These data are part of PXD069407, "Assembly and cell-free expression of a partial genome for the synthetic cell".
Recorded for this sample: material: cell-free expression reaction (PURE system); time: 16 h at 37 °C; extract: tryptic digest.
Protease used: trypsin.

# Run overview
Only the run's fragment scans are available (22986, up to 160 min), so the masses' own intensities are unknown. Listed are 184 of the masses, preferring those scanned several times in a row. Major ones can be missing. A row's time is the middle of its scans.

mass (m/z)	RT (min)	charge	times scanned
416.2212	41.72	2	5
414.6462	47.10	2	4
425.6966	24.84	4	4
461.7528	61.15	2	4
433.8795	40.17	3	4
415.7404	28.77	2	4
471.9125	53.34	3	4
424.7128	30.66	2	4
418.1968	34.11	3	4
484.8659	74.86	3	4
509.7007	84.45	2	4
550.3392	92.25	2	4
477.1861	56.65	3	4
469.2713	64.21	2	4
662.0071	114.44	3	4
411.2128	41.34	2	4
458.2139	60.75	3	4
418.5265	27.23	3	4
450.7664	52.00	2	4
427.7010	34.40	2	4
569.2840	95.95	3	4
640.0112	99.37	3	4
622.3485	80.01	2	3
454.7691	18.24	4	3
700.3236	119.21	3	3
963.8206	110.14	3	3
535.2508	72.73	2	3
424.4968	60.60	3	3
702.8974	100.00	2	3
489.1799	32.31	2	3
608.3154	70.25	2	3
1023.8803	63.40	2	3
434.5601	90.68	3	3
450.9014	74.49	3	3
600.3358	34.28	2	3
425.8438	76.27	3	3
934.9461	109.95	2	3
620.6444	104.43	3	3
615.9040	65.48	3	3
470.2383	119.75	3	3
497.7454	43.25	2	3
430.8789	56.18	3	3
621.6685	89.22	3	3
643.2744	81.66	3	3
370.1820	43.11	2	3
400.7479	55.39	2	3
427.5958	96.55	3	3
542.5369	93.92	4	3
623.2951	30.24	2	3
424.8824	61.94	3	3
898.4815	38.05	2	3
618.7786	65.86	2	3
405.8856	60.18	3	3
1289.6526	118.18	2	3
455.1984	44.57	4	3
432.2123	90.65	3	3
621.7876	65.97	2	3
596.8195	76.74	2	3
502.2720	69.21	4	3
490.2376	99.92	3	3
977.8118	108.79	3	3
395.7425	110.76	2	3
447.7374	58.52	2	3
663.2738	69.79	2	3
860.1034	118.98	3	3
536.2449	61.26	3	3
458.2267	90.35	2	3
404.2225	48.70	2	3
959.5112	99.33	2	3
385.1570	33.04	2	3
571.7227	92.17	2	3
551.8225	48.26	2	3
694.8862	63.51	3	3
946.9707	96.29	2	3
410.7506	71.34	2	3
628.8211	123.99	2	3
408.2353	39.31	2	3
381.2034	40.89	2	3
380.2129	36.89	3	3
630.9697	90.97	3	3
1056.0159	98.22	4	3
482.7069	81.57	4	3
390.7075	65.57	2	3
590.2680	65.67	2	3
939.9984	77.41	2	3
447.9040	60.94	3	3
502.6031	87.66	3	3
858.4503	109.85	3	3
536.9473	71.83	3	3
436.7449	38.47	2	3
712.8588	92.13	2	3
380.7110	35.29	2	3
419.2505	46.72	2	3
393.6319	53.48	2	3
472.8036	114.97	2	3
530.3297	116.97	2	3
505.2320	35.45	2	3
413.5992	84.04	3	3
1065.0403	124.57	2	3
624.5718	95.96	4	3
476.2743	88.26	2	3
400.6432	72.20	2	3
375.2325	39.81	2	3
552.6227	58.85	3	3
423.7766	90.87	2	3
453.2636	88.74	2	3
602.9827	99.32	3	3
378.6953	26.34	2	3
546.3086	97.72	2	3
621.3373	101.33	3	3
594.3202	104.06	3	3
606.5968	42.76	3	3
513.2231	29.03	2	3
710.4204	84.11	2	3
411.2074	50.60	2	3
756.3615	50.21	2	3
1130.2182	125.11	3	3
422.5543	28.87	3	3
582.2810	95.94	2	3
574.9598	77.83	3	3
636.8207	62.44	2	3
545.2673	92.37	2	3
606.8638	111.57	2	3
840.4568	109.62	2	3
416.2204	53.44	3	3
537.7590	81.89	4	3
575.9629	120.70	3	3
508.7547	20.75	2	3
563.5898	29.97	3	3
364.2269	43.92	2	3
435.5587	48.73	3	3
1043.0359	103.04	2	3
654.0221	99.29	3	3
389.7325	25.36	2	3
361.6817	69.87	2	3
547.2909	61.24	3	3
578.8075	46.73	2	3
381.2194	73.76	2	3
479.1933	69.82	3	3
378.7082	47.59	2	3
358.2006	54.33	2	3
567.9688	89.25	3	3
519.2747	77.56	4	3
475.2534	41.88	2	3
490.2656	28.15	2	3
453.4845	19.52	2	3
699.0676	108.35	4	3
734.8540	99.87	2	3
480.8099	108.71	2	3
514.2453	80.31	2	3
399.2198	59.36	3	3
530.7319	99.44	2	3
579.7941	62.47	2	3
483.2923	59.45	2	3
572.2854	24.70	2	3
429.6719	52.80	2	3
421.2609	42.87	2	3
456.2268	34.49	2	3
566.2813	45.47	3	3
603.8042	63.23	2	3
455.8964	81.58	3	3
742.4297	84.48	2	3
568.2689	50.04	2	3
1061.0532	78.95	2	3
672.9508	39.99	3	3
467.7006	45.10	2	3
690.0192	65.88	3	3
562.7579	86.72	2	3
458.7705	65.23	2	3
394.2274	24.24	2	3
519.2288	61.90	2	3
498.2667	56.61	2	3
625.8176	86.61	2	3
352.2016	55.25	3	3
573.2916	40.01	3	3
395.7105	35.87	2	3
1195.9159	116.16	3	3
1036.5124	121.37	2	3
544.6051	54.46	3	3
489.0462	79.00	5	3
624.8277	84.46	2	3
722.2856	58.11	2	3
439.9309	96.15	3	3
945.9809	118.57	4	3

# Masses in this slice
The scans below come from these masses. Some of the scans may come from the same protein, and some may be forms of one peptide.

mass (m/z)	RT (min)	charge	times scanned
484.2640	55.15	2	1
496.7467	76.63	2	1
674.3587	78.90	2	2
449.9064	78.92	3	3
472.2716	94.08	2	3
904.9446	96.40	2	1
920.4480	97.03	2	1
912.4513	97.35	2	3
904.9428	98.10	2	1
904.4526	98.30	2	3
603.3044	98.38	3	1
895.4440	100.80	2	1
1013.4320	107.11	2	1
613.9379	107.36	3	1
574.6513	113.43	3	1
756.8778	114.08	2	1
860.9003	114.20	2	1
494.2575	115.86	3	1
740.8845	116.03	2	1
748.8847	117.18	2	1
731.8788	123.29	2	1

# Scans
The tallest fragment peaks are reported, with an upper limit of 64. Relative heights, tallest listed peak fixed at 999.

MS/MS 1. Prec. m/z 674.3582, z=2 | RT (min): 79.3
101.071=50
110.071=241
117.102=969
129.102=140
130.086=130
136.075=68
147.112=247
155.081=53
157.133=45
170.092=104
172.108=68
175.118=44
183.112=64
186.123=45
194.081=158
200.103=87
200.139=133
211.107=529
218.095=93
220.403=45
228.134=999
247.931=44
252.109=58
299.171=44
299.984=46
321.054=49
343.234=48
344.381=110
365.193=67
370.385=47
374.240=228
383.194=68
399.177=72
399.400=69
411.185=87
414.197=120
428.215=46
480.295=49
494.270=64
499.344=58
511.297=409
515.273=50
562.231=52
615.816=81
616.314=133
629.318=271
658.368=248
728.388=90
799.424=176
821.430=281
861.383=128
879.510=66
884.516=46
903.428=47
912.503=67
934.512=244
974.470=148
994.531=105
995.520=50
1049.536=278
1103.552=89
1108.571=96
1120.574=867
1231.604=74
Suggested sequence: VQADLYFHNLK
Estimated probability: 99%
Other contenders: none in contention
Ions assigned: 101.071 is imm(Q) | 110.071 is imm(H) | 129.102 is y_1-H2O | 130.086 is y_1-NH3 | 136.075 is imm(Y) | 147.112 is y_1 | 172.108 is int QA-CO | 200.103 is int QA | 200.139 is a_2 | 211.107 is b_2-NH3 | 228.134 is b_2 | 252.109 is int HN | 299.171 is b_3 | 365.193 is int HNL | 374.240 is y_3 | 399.177 is int FHN | 414.197 is b_4 | 428.215 is int QADL | 494.270 is y_4-NH3 | 511.297 is y_4 | 615.816 is y_10-H2O²⁺ | 616.314 is y_10-NH3²⁺ | 658.368 is y_5 | 821.430 is y_6 | 934.512 is y_7 | 974.470 is b_8 | 1049.536 is y_8 | 1103.552 is y_9-NH3 | 1120.574 is y_9 | 1231.604 is y_10-NH3

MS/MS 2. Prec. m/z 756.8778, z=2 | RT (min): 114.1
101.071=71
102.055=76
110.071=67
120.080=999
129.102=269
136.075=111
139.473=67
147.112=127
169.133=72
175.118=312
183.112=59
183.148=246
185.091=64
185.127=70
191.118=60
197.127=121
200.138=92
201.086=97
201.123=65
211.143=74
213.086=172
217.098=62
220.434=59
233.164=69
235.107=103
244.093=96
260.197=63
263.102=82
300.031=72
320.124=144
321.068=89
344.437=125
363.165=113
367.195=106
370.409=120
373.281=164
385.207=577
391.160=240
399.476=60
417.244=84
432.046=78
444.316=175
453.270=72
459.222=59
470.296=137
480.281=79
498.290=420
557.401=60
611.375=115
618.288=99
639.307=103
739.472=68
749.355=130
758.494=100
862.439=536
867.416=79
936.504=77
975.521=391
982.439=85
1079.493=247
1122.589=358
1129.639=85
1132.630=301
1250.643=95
Suggested sequence: FDGAFIINW(+31.99)LER
Estimated probability: 90%
Other contenders: none in contention
Ions assigned: 102.055 is imm(E) | 120.080 is imm(F) | 175.118 is y_1 | 235.107 is a_2 | 244.093 is int DGA | 263.102 is b_2 | 320.124 is b_3 | 363.165 is a_4 | 391.160 is b_4 | 417.244 is y_3 | 618.288 is y_4-NH3 | 749.355 is y_5 | 862.439 is y_6 | 975.521 is y_7 | 1122.589 is y_8 | 1250.643 is y_10

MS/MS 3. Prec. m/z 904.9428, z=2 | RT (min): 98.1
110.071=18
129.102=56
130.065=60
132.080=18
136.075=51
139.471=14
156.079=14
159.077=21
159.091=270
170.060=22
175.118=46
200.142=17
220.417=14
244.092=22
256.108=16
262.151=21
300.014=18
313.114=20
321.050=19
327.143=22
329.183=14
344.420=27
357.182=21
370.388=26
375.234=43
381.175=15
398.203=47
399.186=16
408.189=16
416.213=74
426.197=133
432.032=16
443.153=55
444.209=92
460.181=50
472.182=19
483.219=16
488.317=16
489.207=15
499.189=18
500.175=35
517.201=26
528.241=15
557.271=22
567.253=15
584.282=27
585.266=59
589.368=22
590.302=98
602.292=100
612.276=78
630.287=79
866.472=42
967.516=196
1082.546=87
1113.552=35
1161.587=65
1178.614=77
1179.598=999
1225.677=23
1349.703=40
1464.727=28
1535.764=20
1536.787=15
Suggested sequence: WSADGLPN(+0.98)TYNTIISR
Estimated probability: 99%
Other contenders: none in contention
Ions assigned: 136.075 is imm(Y) | 159.077 is int SA | 159.091 is imm(W) | 175.118 is y_1 | 244.092 is int ADG | 256.108 is b_2-H2O | 262.151 is y_2 | 327.143 is b_3-H2O | 329.183 is int NTI | 375.234 is y_3 | 460.181 is b_4 | 488.317 is y_4 | 489.207 is a_5 | 499.189 is b_5-H2O | 517.201 is b_5 | 589.368 is y_5 | 590.302 is y_10²⁺ | 602.292 is a_6 | 612.276 is b_6-H2O | 630.287 is b_6 | 866.472 is y_7 | 967.516 is y_8 | 1082.546 is y_9 | 1161.587 is y_10-H2O | 1179.598 is y_10 | 1349.703 is y_12 | 1464.727 is y_13 | 1535.764 is y_14

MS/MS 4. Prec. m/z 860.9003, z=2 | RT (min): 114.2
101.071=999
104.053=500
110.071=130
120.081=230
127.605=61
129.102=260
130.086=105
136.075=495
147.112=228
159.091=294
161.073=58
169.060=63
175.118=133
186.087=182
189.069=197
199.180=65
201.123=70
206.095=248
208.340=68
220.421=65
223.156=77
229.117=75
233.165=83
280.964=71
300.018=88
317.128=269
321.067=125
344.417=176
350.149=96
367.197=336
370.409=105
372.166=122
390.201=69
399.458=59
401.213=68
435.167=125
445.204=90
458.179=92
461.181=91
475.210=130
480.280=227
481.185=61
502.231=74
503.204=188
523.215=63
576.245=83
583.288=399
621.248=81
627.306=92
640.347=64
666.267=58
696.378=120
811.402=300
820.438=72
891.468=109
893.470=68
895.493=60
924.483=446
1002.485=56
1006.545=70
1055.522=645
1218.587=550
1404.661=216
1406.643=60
Suggested sequence: MGQWYMIDICLGYK
Estimated probability: 99%
Other contenders: none in contention
Ions assigned: 101.071 is imm(Q) | 104.053 is imm(M) | 129.102 is y_1-H2O | 130.086 is y_1-NH3 | 136.075 is imm(Y) | 147.112 is y_1 | 159.091 is imm(W) | 161.073 is a_2 | 186.087 is int GQ | 189.069 is b_2 | 201.123 is int ID-CO | 229.117 is int ID | 317.128 is b_3 | 350.149 is int WY | 367.197 is y_3 | 372.166 is int GQW | 475.210 is a_4 | 480.280 is y_4 | 481.185 is int WYM | 503.204 is b_4 | 583.288 is y_5 | 666.267 is b_5 | 696.378 is y_6 | 811.402 is y_7 | 924.483 is y_8 | 1055.522 is y_9 | 1218.587 is y_10 | 1404.661 is y_11

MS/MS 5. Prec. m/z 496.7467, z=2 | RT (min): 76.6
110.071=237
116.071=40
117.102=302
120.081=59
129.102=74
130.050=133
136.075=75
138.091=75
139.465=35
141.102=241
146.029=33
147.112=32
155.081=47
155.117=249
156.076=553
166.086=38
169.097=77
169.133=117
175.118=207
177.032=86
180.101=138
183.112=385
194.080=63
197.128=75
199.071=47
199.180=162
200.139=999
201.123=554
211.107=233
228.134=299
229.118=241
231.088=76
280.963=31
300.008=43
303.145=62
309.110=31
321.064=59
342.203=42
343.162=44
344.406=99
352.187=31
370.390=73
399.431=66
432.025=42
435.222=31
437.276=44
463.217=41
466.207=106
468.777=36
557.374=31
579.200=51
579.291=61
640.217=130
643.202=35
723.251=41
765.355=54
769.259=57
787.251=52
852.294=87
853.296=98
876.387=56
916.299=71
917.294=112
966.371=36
Relative to scan 1, the neutral mass is about 355.22 Da lighter. Recurring here: that scan's b_2. Moved by the same mass: that scan's y_4 to 156.076 (y_1 here), y_5 to 303.145 (y_2 here), y_6 to 466.207 (y_3 here), y_7 to 579.291 (y_4 here), y_9 to 765.355 (y_6 here).
Suggested sequence: VQADLYFH
Estimated probability: 98%
Other contenders: none in contention
Ions assigned: 110.071 is imm(H) | 120.081 is imm(F) | 136.075 is imm(Y) | 156.076 is y_1 | 200.139 is a_2 | 211.107 is b_2-NH3 | 228.134 is b_2 | 303.145 is y_2 | 463.217 is int ADLY | 466.207 is y_3 | 579.291 is y_4 | 765.355 is y_6 | 876.387 is y_7-NH3

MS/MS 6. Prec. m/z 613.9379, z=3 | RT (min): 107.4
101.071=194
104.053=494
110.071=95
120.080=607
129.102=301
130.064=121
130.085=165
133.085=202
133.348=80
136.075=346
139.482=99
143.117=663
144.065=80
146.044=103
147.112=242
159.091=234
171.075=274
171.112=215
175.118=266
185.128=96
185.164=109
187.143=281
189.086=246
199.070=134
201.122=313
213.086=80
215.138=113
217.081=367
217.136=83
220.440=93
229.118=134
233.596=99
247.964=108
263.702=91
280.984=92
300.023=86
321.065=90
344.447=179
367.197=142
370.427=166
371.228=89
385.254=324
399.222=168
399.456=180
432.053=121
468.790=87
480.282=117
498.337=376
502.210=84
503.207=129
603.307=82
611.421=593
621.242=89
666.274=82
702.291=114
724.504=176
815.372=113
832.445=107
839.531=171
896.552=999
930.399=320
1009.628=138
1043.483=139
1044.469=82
Compared with scan 4, this peptide measures about 119.01 Da heavier. The peaks in common include that scan's b_4, b_5, y_1, y_3 and y_4. Moved by the same mass: scan 4's y_5 to 702.291, y_6 to 815.372, y_7 to 930.399, y_8 to 1043.483.
Suggested sequence: MGQWYMIDIC(+119.00)LGYK
Estimated probability: 90%
Other contenders: none in contention
Ions assigned: 101.071 is imm(Q) | 104.053 is imm(M) | 129.102 is y_1-H2O | 130.085 is y_1-NH3 | 136.075 is imm(Y) | 147.112 is y_1 | 159.091 is imm(W) | 367.197 is y_3 | 480.282 is y_4 | 503.207 is b_4 | 666.274 is b_5 | 702.291 is y_5 | 815.372 is y_6 | 930.399 is y_7 | 1043.483 is y_8

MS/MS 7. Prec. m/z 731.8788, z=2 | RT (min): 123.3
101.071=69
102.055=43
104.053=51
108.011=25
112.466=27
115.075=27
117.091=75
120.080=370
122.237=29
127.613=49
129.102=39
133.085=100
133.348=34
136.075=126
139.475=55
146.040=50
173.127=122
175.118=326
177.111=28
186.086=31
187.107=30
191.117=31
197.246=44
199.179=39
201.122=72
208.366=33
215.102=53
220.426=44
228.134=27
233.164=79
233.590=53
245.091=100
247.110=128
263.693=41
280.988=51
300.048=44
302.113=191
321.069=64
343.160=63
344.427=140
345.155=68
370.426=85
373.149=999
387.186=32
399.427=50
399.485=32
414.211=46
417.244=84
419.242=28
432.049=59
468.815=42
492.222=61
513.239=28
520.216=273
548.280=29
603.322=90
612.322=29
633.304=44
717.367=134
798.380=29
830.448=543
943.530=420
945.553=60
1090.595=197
Suggested sequence: FD(-18.01)GAFIINWLER
Estimated probability: 90%
Other contenders: none in contention
Ions assigned: 102.055 is imm(E) | 120.080 is imm(F) | 175.118 is y_1 | 228.134 is int IN | 245.091 is b_2 | 302.113 is b_3 | 345.155 is a_4 | 373.149 is b_4 | 414.211 is int INW | 417.244 is y_3 | 492.222 is a_5 | 520.216 is b_5 | 603.322 is y_4 | 633.304 is b_6 | 717.367 is y_5 | 830.448 is y_6 | 943.530 is y_7 | 1090.595 is y_8

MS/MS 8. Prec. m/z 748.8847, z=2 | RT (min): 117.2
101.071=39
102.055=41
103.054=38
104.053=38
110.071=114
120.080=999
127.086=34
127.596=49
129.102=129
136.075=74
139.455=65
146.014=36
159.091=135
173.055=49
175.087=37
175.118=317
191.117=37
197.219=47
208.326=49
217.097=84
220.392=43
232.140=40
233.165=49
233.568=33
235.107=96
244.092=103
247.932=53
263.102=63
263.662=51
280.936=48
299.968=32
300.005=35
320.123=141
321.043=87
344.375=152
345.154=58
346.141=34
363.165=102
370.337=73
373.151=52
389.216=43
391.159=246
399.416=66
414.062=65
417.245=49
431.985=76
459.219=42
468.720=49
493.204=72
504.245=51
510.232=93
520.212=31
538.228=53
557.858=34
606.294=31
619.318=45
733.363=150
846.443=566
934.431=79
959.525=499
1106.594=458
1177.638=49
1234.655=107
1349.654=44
Relative to scan 2, the neutral mass is about 15.99 Da lighter. Shared peaks include scan 2's b_2, b_3, b_4, y_1 and y_3. Shifted by that mass: that scan's y_5 to 733.363, y_6 to 846.443, y_7 to 959.525, y_8 to 1106.594, y_10 to 1234.655.
Suggested sequence: FDGAFIINW(+15.99)LER
Estimated probability: 90%
Other contenders: none in contention
Ions assigned: 102.055 is imm(E) | 120.080 is imm(F) | 159.091 is imm(W) | 173.055 is int DG | 175.118 is y_1 | 235.107 is a_2 | 244.092 is int DGA | 263.102 is b_2 | 320.123 is b_3 | 363.165 is a_4 | 373.151 is b_4-H2O | 389.216 is int GAFI | 391.159 is b_4 | 417.245 is y_3 | 510.232 is a_5 | 520.212 is b_5-H2O | 538.228 is b_5 | 619.318 is y_4 | 733.363 is y_5 | 846.443 is y_6 | 959.525 is y_7 | 1106.594 is y_8 | 1177.638 is y_9 | 1234.655 is y_10

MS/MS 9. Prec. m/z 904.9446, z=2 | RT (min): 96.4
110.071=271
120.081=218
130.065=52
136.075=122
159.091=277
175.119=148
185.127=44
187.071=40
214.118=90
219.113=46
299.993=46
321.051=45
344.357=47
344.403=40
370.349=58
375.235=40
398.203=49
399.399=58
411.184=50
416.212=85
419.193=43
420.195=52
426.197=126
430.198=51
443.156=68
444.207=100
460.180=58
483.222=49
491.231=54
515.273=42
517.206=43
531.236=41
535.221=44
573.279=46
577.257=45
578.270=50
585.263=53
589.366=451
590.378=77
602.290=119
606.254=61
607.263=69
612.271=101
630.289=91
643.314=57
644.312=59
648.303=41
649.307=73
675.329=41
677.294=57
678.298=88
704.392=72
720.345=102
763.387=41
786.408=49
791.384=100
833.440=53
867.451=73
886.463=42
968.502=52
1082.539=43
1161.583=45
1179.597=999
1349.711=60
The same precursor as scan 3, but 2 min earlier. A modification may sit on another residue here, which would move the fragments between the two sites. Shared peaks include scan 3's b_5, b_6, y_1, y_3, y_5, y_9, y_10 and y_12.
Suggested sequence: WSADGLPNTYN(+0.98)TIISR
Estimated probability: 99%
Other contenders: none in contention
Ions assigned: 136.075 is imm(Y) | 159.091 is imm(W) | 175.119 is y_1 | 187.071 is int AD | 375.235 is y_3 | 460.180 is b_4 | 517.206 is b_5 | 589.366 is y_5 | 602.290 is a_6 | 612.271 is b_6-H2O | 630.289 is b_6 | 704.392 is y_6 | 867.451 is y_7 | 968.502 is y_8 | 1082.539 is y_9 | 1161.583 is y_10-H2O | 1179.597 is y_10 | 1349.711 is y_12

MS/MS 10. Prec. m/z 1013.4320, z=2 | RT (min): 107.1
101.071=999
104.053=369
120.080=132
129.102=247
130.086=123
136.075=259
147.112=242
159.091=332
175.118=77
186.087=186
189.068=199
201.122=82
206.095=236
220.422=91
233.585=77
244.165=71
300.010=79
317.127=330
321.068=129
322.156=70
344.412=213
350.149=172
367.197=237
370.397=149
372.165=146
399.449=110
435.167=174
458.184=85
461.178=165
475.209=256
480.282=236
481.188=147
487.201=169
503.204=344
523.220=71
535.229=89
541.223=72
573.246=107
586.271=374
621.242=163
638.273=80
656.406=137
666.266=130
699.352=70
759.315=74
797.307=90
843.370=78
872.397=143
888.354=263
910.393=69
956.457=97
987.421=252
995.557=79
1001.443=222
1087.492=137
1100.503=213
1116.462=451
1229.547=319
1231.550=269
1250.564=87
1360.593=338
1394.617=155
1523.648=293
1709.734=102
Against scan 4, the neutral mass is about 305.06 Da heavier. The peaks in common include that scan's b_2, b_3, b_4, b_5, y_1, y_3 and y_4. Moved by the same mass: scan 4's y_5 to 888.354, y_6 to 1001.443, y_7 to 1116.462, y_8 to 1229.547, y_9 to 1360.593.
Suggested sequence: MGQWYMIDIC(+305.07)LGYK
Estimated probability: 90%
Other contenders: none in contention
Ions assigned: 101.071 is imm(Q) | 104.053 is imm(M) | 129.102 is y_1-H2O | 130.086 is y_1-NH3 | 136.075 is imm(Y) | 147.112 is y_1 | 159.091 is imm(W) | 186.087 is int GQ | 189.068 is b_2 | 317.127 is b_3 | 322.156 is int WY-CO | 350.149 is int WY | 367.197 is y_3 | 372.165 is int GQW | 475.209 is a_4 | 480.282 is y_4 | 481.188 is int WYM | 503.204 is b_4 | 523.220 is int YMID | 535.229 is int GQWY | 638.273 is a_5 | 666.266 is b_5 | 797.307 is b_6 | 888.354 is y_5 | 910.393 is b_7 | 1001.443 is y_6 | 1116.462 is y_7 | 1229.547 is y_8 | 1360.593 is y_9 | 1523.648 is y_10 | 1709.734 is y_11

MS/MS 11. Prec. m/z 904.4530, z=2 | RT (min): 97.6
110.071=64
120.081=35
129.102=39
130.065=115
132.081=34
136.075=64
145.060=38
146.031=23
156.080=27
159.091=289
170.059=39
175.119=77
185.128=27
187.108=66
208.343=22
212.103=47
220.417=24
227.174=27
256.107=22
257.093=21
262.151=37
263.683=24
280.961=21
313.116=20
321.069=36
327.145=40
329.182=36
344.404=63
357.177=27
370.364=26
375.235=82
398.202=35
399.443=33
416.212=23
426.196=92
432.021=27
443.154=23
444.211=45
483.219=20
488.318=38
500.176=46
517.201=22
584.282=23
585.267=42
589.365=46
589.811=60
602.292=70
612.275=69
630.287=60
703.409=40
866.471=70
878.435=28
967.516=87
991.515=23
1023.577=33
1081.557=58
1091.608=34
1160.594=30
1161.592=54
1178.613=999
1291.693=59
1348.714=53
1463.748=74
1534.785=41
Compared with scan 3, the neutral mass is about 0.98 Da lighter. The peaks in common include that scan's b_6, y_1, y_2, y_3, y_4, y_5, y_7 and y_8. Moved by the same mass, divided by the ion's charge: scan 3's y_9 to 1081.557, y_10 to 1178.613, y_10²⁺ to 589.811, y_12 to 1348.714, y_13 to 1463.748.
Suggested sequence: WSADGLPNTYNTIISR
Estimated probability: 99%
Other contenders: none in contention
Ions assigned: 136.075 is imm(Y) | 159.091 is imm(W) | 175.119 is y_1 | 212.103 is int PN | 227.174 is int II | 256.107 is b_2-H2O | 262.151 is y_2 | 327.145 is b_3-H2O | 329.182 is int NTI | 357.177 is int ADGL | 375.235 is y_3 | 488.318 is y_4 | 517.201 is b_5 | 589.365 is y_5 | 589.811 is y_10²⁺ | 602.292 is a_6 | 612.275 is b_6-H2O | 630.287 is b_6 | 703.409 is y_6 | 866.471 is y_7 | 967.516 is y_8 | 1081.557 is y_9 | 1160.594 is y_10-H2O | 1161.592 is y_10-NH3 | 1178.613 is y_10 | 1291.693 is y_11 | 1348.714 is y_12 | 1463.748 is y_13 | 1534.785 is y_14

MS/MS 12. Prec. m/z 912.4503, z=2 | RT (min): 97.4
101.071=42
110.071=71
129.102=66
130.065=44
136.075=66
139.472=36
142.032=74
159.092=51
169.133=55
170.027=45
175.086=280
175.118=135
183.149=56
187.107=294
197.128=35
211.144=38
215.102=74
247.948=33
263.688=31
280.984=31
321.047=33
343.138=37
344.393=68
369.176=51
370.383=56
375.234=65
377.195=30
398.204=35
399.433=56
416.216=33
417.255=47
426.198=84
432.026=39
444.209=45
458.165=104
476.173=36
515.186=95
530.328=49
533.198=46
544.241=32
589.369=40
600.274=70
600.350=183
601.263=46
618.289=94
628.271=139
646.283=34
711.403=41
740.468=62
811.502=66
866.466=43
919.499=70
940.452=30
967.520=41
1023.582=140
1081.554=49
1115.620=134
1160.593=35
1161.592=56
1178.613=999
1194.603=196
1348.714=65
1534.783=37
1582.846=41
Relative to scan 11, this peptide measures about 15.99 Da heavier. The peaks in common include scan 11's y_3, y_5, y_7, y_8, y_9, y_10, y_12 and y_14. Moved by the same mass: scan 11's b_5 to 533.198, b_6 to 646.283.
Suggested sequence: W(+15.99)SADGLPNTYNTIISR
Estimated probability: 75%
Other contenders: none in contention
Ions assigned: 136.075 is imm(Y) | 159.092 is imm(W) | 175.086 is a_1 | 175.118 is y_1 | 183.149 is int LP-CO | 211.144 is int LP | 343.138 is b_3-H2O | 375.234 is y_3 | 458.165 is b_4-H2O | 476.173 is b_4 | 515.186 is b_5-H2O | 533.198 is b_5 | 589.369 is y_5 | 618.289 is a_6 | 628.271 is b_6-H2O | 646.283 is b_6 | 866.466 is y_7 | 967.520 is y_8 | 1081.554 is y_9 | 1160.593 is y_10-H2O | 1161.592 is y_10-NH3 | 1178.613 is y_10 | 1348.714 is y_12 | 1534.783 is y_14

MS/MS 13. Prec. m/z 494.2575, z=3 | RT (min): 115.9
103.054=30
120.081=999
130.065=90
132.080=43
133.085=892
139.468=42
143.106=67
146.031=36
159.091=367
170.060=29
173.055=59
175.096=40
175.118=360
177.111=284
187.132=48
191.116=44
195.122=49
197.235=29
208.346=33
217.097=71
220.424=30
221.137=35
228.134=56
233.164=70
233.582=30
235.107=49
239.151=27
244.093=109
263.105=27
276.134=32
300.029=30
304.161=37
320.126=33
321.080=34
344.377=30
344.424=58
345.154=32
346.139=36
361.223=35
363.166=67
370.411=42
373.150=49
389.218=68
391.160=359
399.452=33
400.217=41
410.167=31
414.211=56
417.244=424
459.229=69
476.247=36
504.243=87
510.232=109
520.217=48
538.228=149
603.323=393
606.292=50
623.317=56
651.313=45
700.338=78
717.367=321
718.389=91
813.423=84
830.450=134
Against scan 8, the neutral mass is about 16.00 Da lighter. Recurring here: that scan's b_2, b_3, b_4, b_5, y_1 and y_3. Shifted by that mass: that scan's y_4 to 603.323, y_5 to 717.367, y_6 to 830.450.
Suggested sequence: FDGAFIINWLER
Estimated probability: 99%
Other contenders: none in contention
Ions assigned: 120.081 is imm(F) | 159.091 is imm(W) | 173.055 is int DG | 175.118 is y_1 | 228.134 is int IN | 235.107 is a_2 | 244.093 is int DGA | 263.105 is b_2 | 276.134 is int GAF | 304.161 is y_2 | 320.126 is b_3 | 363.166 is a_4 | 373.150 is b_4-H2O | 389.218 is int GAFI | 391.160 is b_4 | 400.217 is y_3-NH3 | 414.211 is int INW | 417.244 is y_3 | 510.232 is a_5 | 520.217 is b_5-H2O | 538.228 is b_5 | 603.323 is y_4 | 623.317 is a_6 | 651.313 is b_6 | 700.338 is y_5-NH3 | 717.367 is y_5 | 813.423 is y_6-NH3 | 830.450 is y_6

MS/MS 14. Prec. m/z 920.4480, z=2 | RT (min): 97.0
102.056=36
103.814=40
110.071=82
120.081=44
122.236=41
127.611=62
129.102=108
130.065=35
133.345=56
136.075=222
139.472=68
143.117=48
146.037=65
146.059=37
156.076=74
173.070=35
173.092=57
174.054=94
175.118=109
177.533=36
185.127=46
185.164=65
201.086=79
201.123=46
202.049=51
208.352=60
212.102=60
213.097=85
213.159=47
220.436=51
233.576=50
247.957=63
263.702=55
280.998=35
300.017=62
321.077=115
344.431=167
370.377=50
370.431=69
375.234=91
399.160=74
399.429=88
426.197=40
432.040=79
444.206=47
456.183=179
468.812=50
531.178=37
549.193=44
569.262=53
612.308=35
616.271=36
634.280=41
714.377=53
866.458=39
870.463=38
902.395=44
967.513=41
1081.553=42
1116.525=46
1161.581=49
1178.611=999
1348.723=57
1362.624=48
Compared with scan 11, the neutral mass is about 31.99 Da heavier. The peaks in common include that scan's y_1, y_3, y_7, y_8, y_9, y_10 and y_12. Moved by the same mass: that scan's b_5 to 549.193.
Suggested sequence: W(+31.99)SADGLPNTYNTIISR
Estimated probability: 90%
Other contenders: none in contention
Ions assigned: 136.075 is imm(Y) | 175.118 is y_1 | 375.234 is y_3 | 531.178 is b_5-H2O | 549.193 is b_5 | 866.458 is y_7 | 967.513 is y_8 | 1081.553 is y_9 | 1161.581 is y_10-NH3 | 1178.611 is y_10 | 1348.723 is y_12

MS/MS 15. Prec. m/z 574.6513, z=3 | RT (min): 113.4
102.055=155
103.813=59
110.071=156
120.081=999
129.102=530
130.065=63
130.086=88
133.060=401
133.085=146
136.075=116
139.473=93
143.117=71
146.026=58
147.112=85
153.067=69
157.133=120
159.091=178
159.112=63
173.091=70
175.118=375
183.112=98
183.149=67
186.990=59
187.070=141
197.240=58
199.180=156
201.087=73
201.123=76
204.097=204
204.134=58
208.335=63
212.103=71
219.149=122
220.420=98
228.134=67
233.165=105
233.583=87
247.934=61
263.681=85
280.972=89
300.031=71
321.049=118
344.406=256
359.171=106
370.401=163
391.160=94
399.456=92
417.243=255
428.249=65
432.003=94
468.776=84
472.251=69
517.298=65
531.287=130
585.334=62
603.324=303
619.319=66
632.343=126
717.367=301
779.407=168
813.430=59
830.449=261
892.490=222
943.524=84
Compared with scan 13, the neutral mass is about 241.18 Da heavier. Recurring here: that scan's y_1, y_3, y_4, y_5 and y_6. Moved by the same mass: scan 13's b_4 to 632.343 (b_6 here), b_5 to 779.407 (b_7 here), b_6 to 892.490 (b_8 here).
Suggested sequence: LKFDGAFIINWLER
Estimated probability: 99%
Other contenders: none in contention
Ions assigned: 102.055 is imm(E) | 120.081 is imm(F) | 159.091 is imm(W) | 175.118 is y_1 | 391.160 is int FDGA | 417.243 is y_3 | 603.324 is y_4 | 632.343 is b_6 | 717.367 is y_5 | 779.407 is b_7 | 813.430 is y_6-NH3 | 830.449 is y_6 | 892.490 is b_8 | 943.524 is y_7

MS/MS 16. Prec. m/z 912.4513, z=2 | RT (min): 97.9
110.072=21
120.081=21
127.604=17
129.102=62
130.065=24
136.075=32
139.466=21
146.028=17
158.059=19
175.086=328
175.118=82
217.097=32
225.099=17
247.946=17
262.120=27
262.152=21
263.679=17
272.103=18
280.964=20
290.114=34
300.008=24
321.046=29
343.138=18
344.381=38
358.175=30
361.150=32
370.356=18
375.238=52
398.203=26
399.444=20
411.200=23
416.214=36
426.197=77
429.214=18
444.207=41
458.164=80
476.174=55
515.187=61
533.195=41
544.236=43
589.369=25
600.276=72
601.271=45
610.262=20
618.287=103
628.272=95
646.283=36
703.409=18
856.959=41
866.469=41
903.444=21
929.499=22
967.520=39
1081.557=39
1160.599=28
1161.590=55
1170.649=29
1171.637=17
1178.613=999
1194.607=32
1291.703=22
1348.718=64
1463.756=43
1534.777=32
Relative to scan 11, this peptide measures about 16.00 Da heavier. The peaks in common include that scan's y_7, y_8, y_9, y_10, y_11, y_12, y_13 and y_14. Shifted by that mass: that scan's b_5 to 533.195, b_6 to 646.283.
Suggested sequence: W(+15.99)SADGLPNTYNTIISR
Estimated probability: 75%
Other contenders: none in contention
Ions assigned: 136.075 is imm(Y) | 175.086 is a_1 | 175.118 is y_1 | 262.120 is a_2 | 262.152 is y_2 | 272.103 is b_2-H2O | 290.114 is b_2 | 343.138 is b_3-H2O | 361.150 is b_3 | 375.238 is y_3 | 458.164 is b_4-H2O | 476.174 is b_4 | 515.187 is b_5-H2O | 533.195 is b_5 | 589.369 is y_5 | 618.287 is a_6 | 628.272 is b_6-H2O | 646.283 is b_6 | 703.409 is y_6 | 866.469 is y_7 | 903.444 is precursor-H2O²⁺ | 967.520 is y_8 | 1081.557 is y_9 | 1160.599 is y_10-H2O | 1161.590 is y_10-NH3 | 1178.613 is y_10 | 1291.703 is y_11 | 1348.718 is y_12 | 1463.756 is y_13 | 1534.777 is y_14

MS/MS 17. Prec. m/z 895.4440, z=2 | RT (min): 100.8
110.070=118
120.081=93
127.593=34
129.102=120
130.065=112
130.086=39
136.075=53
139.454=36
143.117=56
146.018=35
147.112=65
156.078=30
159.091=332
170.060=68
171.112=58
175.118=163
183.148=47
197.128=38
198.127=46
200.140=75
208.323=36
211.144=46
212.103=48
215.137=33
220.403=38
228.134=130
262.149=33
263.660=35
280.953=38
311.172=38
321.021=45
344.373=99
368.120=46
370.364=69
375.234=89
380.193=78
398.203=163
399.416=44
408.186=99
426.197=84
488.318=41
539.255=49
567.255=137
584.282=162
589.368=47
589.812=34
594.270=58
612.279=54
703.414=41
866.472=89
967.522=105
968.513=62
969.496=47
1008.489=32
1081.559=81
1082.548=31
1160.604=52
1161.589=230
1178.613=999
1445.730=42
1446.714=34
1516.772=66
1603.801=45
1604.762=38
Against scan 11, the neutral mass is about 18.02 Da lighter. Recurring here: scan 11's y_4, y_5, y_6, y_7, y_8, y_9, y_10 and y_10²⁺. Moved by the same mass: that scan's b_6 to 612.279, y_13 to 1445.730, y_14 to 1516.772.
Suggested sequence: WSAD(-18.01)GLPNTYNTIISR
Estimated probability: 85%
Other contenders: none in contention
Ions assigned: 136.075 is imm(Y) | 143.117 is int GL-CO | 159.091 is imm(W) | 171.112 is int GL | 175.118 is y_1 | 183.148 is int LP-CO | 197.128 is int TI-H2O | 211.144 is int LP | 212.103 is int PN | 215.137 is int TI | 262.149 is y_2 | 375.234 is y_3 | 488.318 is y_4 | 584.282 is a_6 | 589.368 is y_5 | 589.812 is y_10²⁺ | 594.270 is b_6-H2O | 612.279 is b_6 | 703.414 is y_6 | 866.472 is y_7 | 967.522 is y_8 | 1081.559 is y_9 | 1160.604 is y_10-H2O | 1161.589 is y_10-NH3 | 1178.613 is y_10 | 1445.730 is y_13 | 1516.772 is y_14 | 1603.801 is y_15

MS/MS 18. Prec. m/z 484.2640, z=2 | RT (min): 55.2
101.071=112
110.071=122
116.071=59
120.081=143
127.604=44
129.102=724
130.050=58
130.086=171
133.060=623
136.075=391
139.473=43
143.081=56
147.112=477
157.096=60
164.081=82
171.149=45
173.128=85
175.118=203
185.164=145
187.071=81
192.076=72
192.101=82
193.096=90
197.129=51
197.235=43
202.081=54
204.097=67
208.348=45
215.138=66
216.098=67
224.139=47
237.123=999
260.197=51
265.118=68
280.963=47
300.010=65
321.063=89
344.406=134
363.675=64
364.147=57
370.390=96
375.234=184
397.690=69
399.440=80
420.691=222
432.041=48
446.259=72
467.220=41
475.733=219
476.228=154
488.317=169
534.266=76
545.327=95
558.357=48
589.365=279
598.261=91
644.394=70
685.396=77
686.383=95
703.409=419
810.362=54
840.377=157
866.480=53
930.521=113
Compared with scan 11, this peptide measures about 840.38 Da lighter. Shared peaks include scan 11's y_1, y_3, y_4, y_5, y_6 and y_7.
Suggested sequence: TYNTIISR
Estimated probability: 99%
Other contenders: none in contention
Ions assigned: 136.075 is imm(Y) | 175.118 is y_1 | 237.123 is a_2 | 265.118 is b_2 | 375.234 is y_3 | 488.317 is y_4 | 589.365 is y_5 | 685.396 is y_6-H2O | 686.383 is y_6-NH3 | 703.409 is y_6 | 866.480 is y_7

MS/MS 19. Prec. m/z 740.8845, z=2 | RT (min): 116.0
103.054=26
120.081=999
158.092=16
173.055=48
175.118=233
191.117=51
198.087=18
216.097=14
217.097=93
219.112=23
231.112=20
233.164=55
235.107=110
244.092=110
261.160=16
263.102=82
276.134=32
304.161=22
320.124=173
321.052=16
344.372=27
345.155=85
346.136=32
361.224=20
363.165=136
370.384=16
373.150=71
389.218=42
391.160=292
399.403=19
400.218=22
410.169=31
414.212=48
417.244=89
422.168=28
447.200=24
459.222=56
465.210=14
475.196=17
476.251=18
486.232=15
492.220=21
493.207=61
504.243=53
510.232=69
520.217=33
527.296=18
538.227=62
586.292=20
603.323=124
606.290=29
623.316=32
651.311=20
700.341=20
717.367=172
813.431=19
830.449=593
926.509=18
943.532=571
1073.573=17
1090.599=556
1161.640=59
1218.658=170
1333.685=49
Same neutral mass as scan 13, at another charge and at about the same time. Shared peaks include that scan's b_5, b_6, y_1, y_2, y_3, y_4, y_5 and y_6.
Suggested sequence: FDGAFIINWLER
Estimated probability: 99%
Other contenders: none in contention
Ions assigned: 120.081 is imm(F) | 158.092 is y_1-NH3 | 173.055 is int DG | 175.118 is y_1 | 191.117 is int AF-CO | 219.112 is int AF | 233.164 is int FI-CO | 235.107 is a_2 | 244.092 is int DGA | 261.160 is int FI | 263.102 is b_2 | 276.134 is int GAF | 304.161 is y_2 | 320.124 is b_3 | 363.165 is a_4 | 373.150 is b_4-H2O | 389.218 is int GAFI | 391.160 is b_4 | 400.218 is y_3-NH3 | 414.212 is int INW | 417.244 is y_3 | 510.232 is a_5 | 520.217 is b_5-H2O | 527.296 is int IINW | 538.227 is b_5 | 586.292 is y_4-NH3 | 603.323 is y_4 | 623.316 is a_6 | 651.311 is b_6 | 700.341 is y_5-NH3 | 717.367 is y_5 | 830.449 is y_6 | 926.509 is y_7-NH3 | 943.532 is y_7 | 1073.573 is y_8-NH3 | 1090.599 is y_8 | 1161.640 is y_9 | 1218.658 is y_10 | 1333.685 is y_11

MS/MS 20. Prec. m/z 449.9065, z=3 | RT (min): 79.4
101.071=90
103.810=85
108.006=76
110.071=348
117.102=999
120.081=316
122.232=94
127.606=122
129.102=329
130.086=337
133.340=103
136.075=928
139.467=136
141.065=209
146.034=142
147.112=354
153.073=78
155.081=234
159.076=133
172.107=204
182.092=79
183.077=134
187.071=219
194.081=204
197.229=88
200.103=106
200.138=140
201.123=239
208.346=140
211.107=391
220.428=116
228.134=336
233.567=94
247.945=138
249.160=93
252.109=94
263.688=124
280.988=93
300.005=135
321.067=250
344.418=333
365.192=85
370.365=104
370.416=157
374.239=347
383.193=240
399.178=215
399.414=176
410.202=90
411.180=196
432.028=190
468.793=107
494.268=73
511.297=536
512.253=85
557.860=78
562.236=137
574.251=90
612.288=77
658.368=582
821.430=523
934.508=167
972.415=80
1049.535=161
Same neutral mass as scan 1, at another charge and at about the same time. Recurring here: that scan's b_2, y_1, y_3, y_4, y_5, y_6, y_7 and y_8.
Suggested sequence: VQADLYFHNLK
Estimated probability: 99%
Other contenders: none in contention
Ions assigned: 101.071 is imm(Q) | 110.071 is imm(H) | 120.081 is imm(F) | 129.102 is y_1-H2O | 130.086 is y_1-NH3 | 136.075 is imm(Y) | 147.112 is y_1 | 159.076 is int AD-CO | 172.107 is int QA-CO | 187.071 is int AD | 200.103 is int QA | 200.138 is a_2 | 211.107 is b_2-NH3 | 228.134 is b_2 | 252.109 is int HN | 365.192 is int HNL | 374.239 is y_3 | 399.178 is int FHN | 494.268 is y_4-NH3 | 511.297 is y_4 | 562.236 is int YFHN | 658.368 is y_5 | 821.430 is y_6 | 934.508 is y_7 | 1049.535 is y_8

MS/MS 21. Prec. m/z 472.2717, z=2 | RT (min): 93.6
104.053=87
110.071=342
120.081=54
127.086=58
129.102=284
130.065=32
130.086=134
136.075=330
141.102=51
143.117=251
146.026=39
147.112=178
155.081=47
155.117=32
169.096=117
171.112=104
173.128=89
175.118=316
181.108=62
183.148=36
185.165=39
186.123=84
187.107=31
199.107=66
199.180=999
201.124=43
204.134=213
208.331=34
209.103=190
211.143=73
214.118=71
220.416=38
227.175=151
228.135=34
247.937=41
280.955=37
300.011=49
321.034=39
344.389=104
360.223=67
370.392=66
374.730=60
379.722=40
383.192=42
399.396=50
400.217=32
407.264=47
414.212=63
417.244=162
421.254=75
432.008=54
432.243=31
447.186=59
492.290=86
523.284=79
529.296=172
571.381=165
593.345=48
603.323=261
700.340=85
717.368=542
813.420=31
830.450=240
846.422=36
Relative to scan 13, this peptide measures about 537.22 Da lighter. Shared peaks include scan 13's y_1, y_3, y_4, y_5 and y_6.
Suggested sequence: IINWLER
Estimated probability: 99%
Other contenders: none in contention
Ions assigned: 175.118 is y_1 | 199.180 is a_2 | 227.175 is b_2 | 400.217 is y_3-NH3 | 414.212 is int INW | 417.244 is y_3 | 603.323 is y_4 | 700.340 is y_5-NH3 | 717.368 is y_5 | 813.420 is y_6-NH3 | 830.450 is y_6

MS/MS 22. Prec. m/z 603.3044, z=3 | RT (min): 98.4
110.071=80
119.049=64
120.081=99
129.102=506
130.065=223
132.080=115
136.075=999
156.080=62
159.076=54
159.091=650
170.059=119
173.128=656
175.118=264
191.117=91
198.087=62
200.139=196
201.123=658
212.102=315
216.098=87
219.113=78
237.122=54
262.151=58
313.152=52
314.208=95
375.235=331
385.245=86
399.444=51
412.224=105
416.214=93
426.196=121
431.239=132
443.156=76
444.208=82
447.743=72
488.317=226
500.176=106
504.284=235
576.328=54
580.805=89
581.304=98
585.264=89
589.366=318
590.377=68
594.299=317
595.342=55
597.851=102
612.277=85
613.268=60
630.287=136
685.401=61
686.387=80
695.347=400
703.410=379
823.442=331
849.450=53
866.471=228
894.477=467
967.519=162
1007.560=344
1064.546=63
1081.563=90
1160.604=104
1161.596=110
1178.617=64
Same neutral mass as scan 11, at another charge. The peaks in common include that scan's y_3, y_4, y_5, y_6, y_7, y_8, y_9 and y_10.
Suggested sequence: WSADGLPNTYNTIISR
Estimated probability: 99%
Other contenders: none in contention
Ions assigned: 136.075 is imm(Y) | 159.091 is imm(W) | 175.118 is y_1 | 262.151 is y_2 | 313.152 is int PNT | 314.208 is int IIS | 375.235 is y_3 | 488.317 is y_4 | 580.805 is y_10-H2O²⁺ | 581.304 is y_10-H2O²⁺ 13C | 589.366 is y_5 | 612.277 is b_6-H2O | 630.287 is b_6 | 685.401 is y_6-H2O | 686.387 is y_6-NH3 | 703.410 is y_6 | 849.450 is y_7-NH3 | 866.471 is y_7 | 967.519 is y_8 | 1081.563 is y_9 | 1160.604 is y_10-H2O | 1161.596 is y_10-NH3 | 1178.617 is y_10

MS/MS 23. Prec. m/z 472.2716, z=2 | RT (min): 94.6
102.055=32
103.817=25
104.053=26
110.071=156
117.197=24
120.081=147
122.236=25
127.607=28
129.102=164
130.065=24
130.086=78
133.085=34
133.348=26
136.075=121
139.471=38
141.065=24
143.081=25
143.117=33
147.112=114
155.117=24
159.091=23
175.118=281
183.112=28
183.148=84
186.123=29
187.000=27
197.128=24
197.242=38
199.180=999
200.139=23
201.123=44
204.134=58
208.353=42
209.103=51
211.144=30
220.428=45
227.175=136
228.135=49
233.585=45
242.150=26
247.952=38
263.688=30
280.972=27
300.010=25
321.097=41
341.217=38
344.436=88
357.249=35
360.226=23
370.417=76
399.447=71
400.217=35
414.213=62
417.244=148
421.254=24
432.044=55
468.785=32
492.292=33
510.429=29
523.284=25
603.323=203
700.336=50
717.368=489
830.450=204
Same precursor as scan 21. Recurring here: that scan's b_2, y_1, y_3, y_4, y_5 and y_6.
Suggested sequence: IINWLER
Estimated probability: 98%
Other contenders: none in contention
Ions assigned: 102.055 is imm(E) | 159.091 is imm(W) | 175.118 is y_1 | 199.180 is a_2 | 200.139 is int IN-CO | 227.175 is b_2 | 228.135 is int IN | 341.217 is b_3 | 400.217 is y_3-NH3 | 414.213 is int INW | 417.244 is y_3 | 603.323 is y_4 | 700.336 is y_5-NH3 | 717.368 is y_5 | 830.450 is y_6

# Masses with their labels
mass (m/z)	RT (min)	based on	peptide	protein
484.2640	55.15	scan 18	TYNTIISR	DNA polymerase (P03680)
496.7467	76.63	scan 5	VQADLYFH	DNA polymerase (P03680)
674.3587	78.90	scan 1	VQADLYFHNLK	DNA polymerase (P03680)
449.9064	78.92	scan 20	VQADLYFHNLK	DNA polymerase (P03680)
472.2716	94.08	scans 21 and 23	IINWLER	DNA polymerase (P03680)
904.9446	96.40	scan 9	WSADGLPNTYN(+0.98)TIISR	DNA polymerase (P03680)
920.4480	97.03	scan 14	W(+31.99)SADGLPNTYNTIISR	DNA polymerase (P03680)
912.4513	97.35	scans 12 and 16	W(+15.99)SADGLPNTYNTIISR (uncertain)	DNA polymerase (P03680), if the peptide is right
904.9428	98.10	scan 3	WSADGLPN(+0.98)TYNTIISR	DNA polymerase (P03680)
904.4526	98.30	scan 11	WSADGLPNTYNTIISR	DNA polymerase (P03680)
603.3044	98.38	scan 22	WSADGLPNTYNTIISR	DNA polymerase (P03680)
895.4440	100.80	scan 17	WSAD(-18.01)GLPNTYNTIISR	DNA polymerase (P03680)
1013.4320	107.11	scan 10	MGQWYMIDIC(+305.07)LGYK	DNA polymerase (P03680)
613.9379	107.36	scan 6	MGQWYMIDIC(+119.00)LGYK	DNA polymerase (P03680)
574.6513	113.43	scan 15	LKFDGAFIINWLER	DNA polymerase (P03680)
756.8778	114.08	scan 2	FDGAFIINW(+31.99)LER	DNA polymerase (P03680)
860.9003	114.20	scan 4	MGQWYMIDICLGYK	DNA polymerase (P03680)
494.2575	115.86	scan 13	FDGAFIINWLER	DNA polymerase (P03680)
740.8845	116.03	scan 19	FDGAFIINWLER	DNA polymerase (P03680)
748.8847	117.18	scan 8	FDGAFIINW(+15.99)LER	DNA polymerase (P03680)
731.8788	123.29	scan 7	FD(-18.01)GAFIINWLER	DNA polymerase (P03680)

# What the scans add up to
- Scans 1, 2, 3, 4, 5, 6, 7, 8, 9, 10, 11, 13, 14, 15, 17, 18, 19, 20, 21, 22 and 23: 8 peptides of DNA polymerase (2, P03680, Bacillus phage phi29). These scans cover residues 54-76 and 81-110 of its 575 residues. Scans 12 and 16 may belong here too.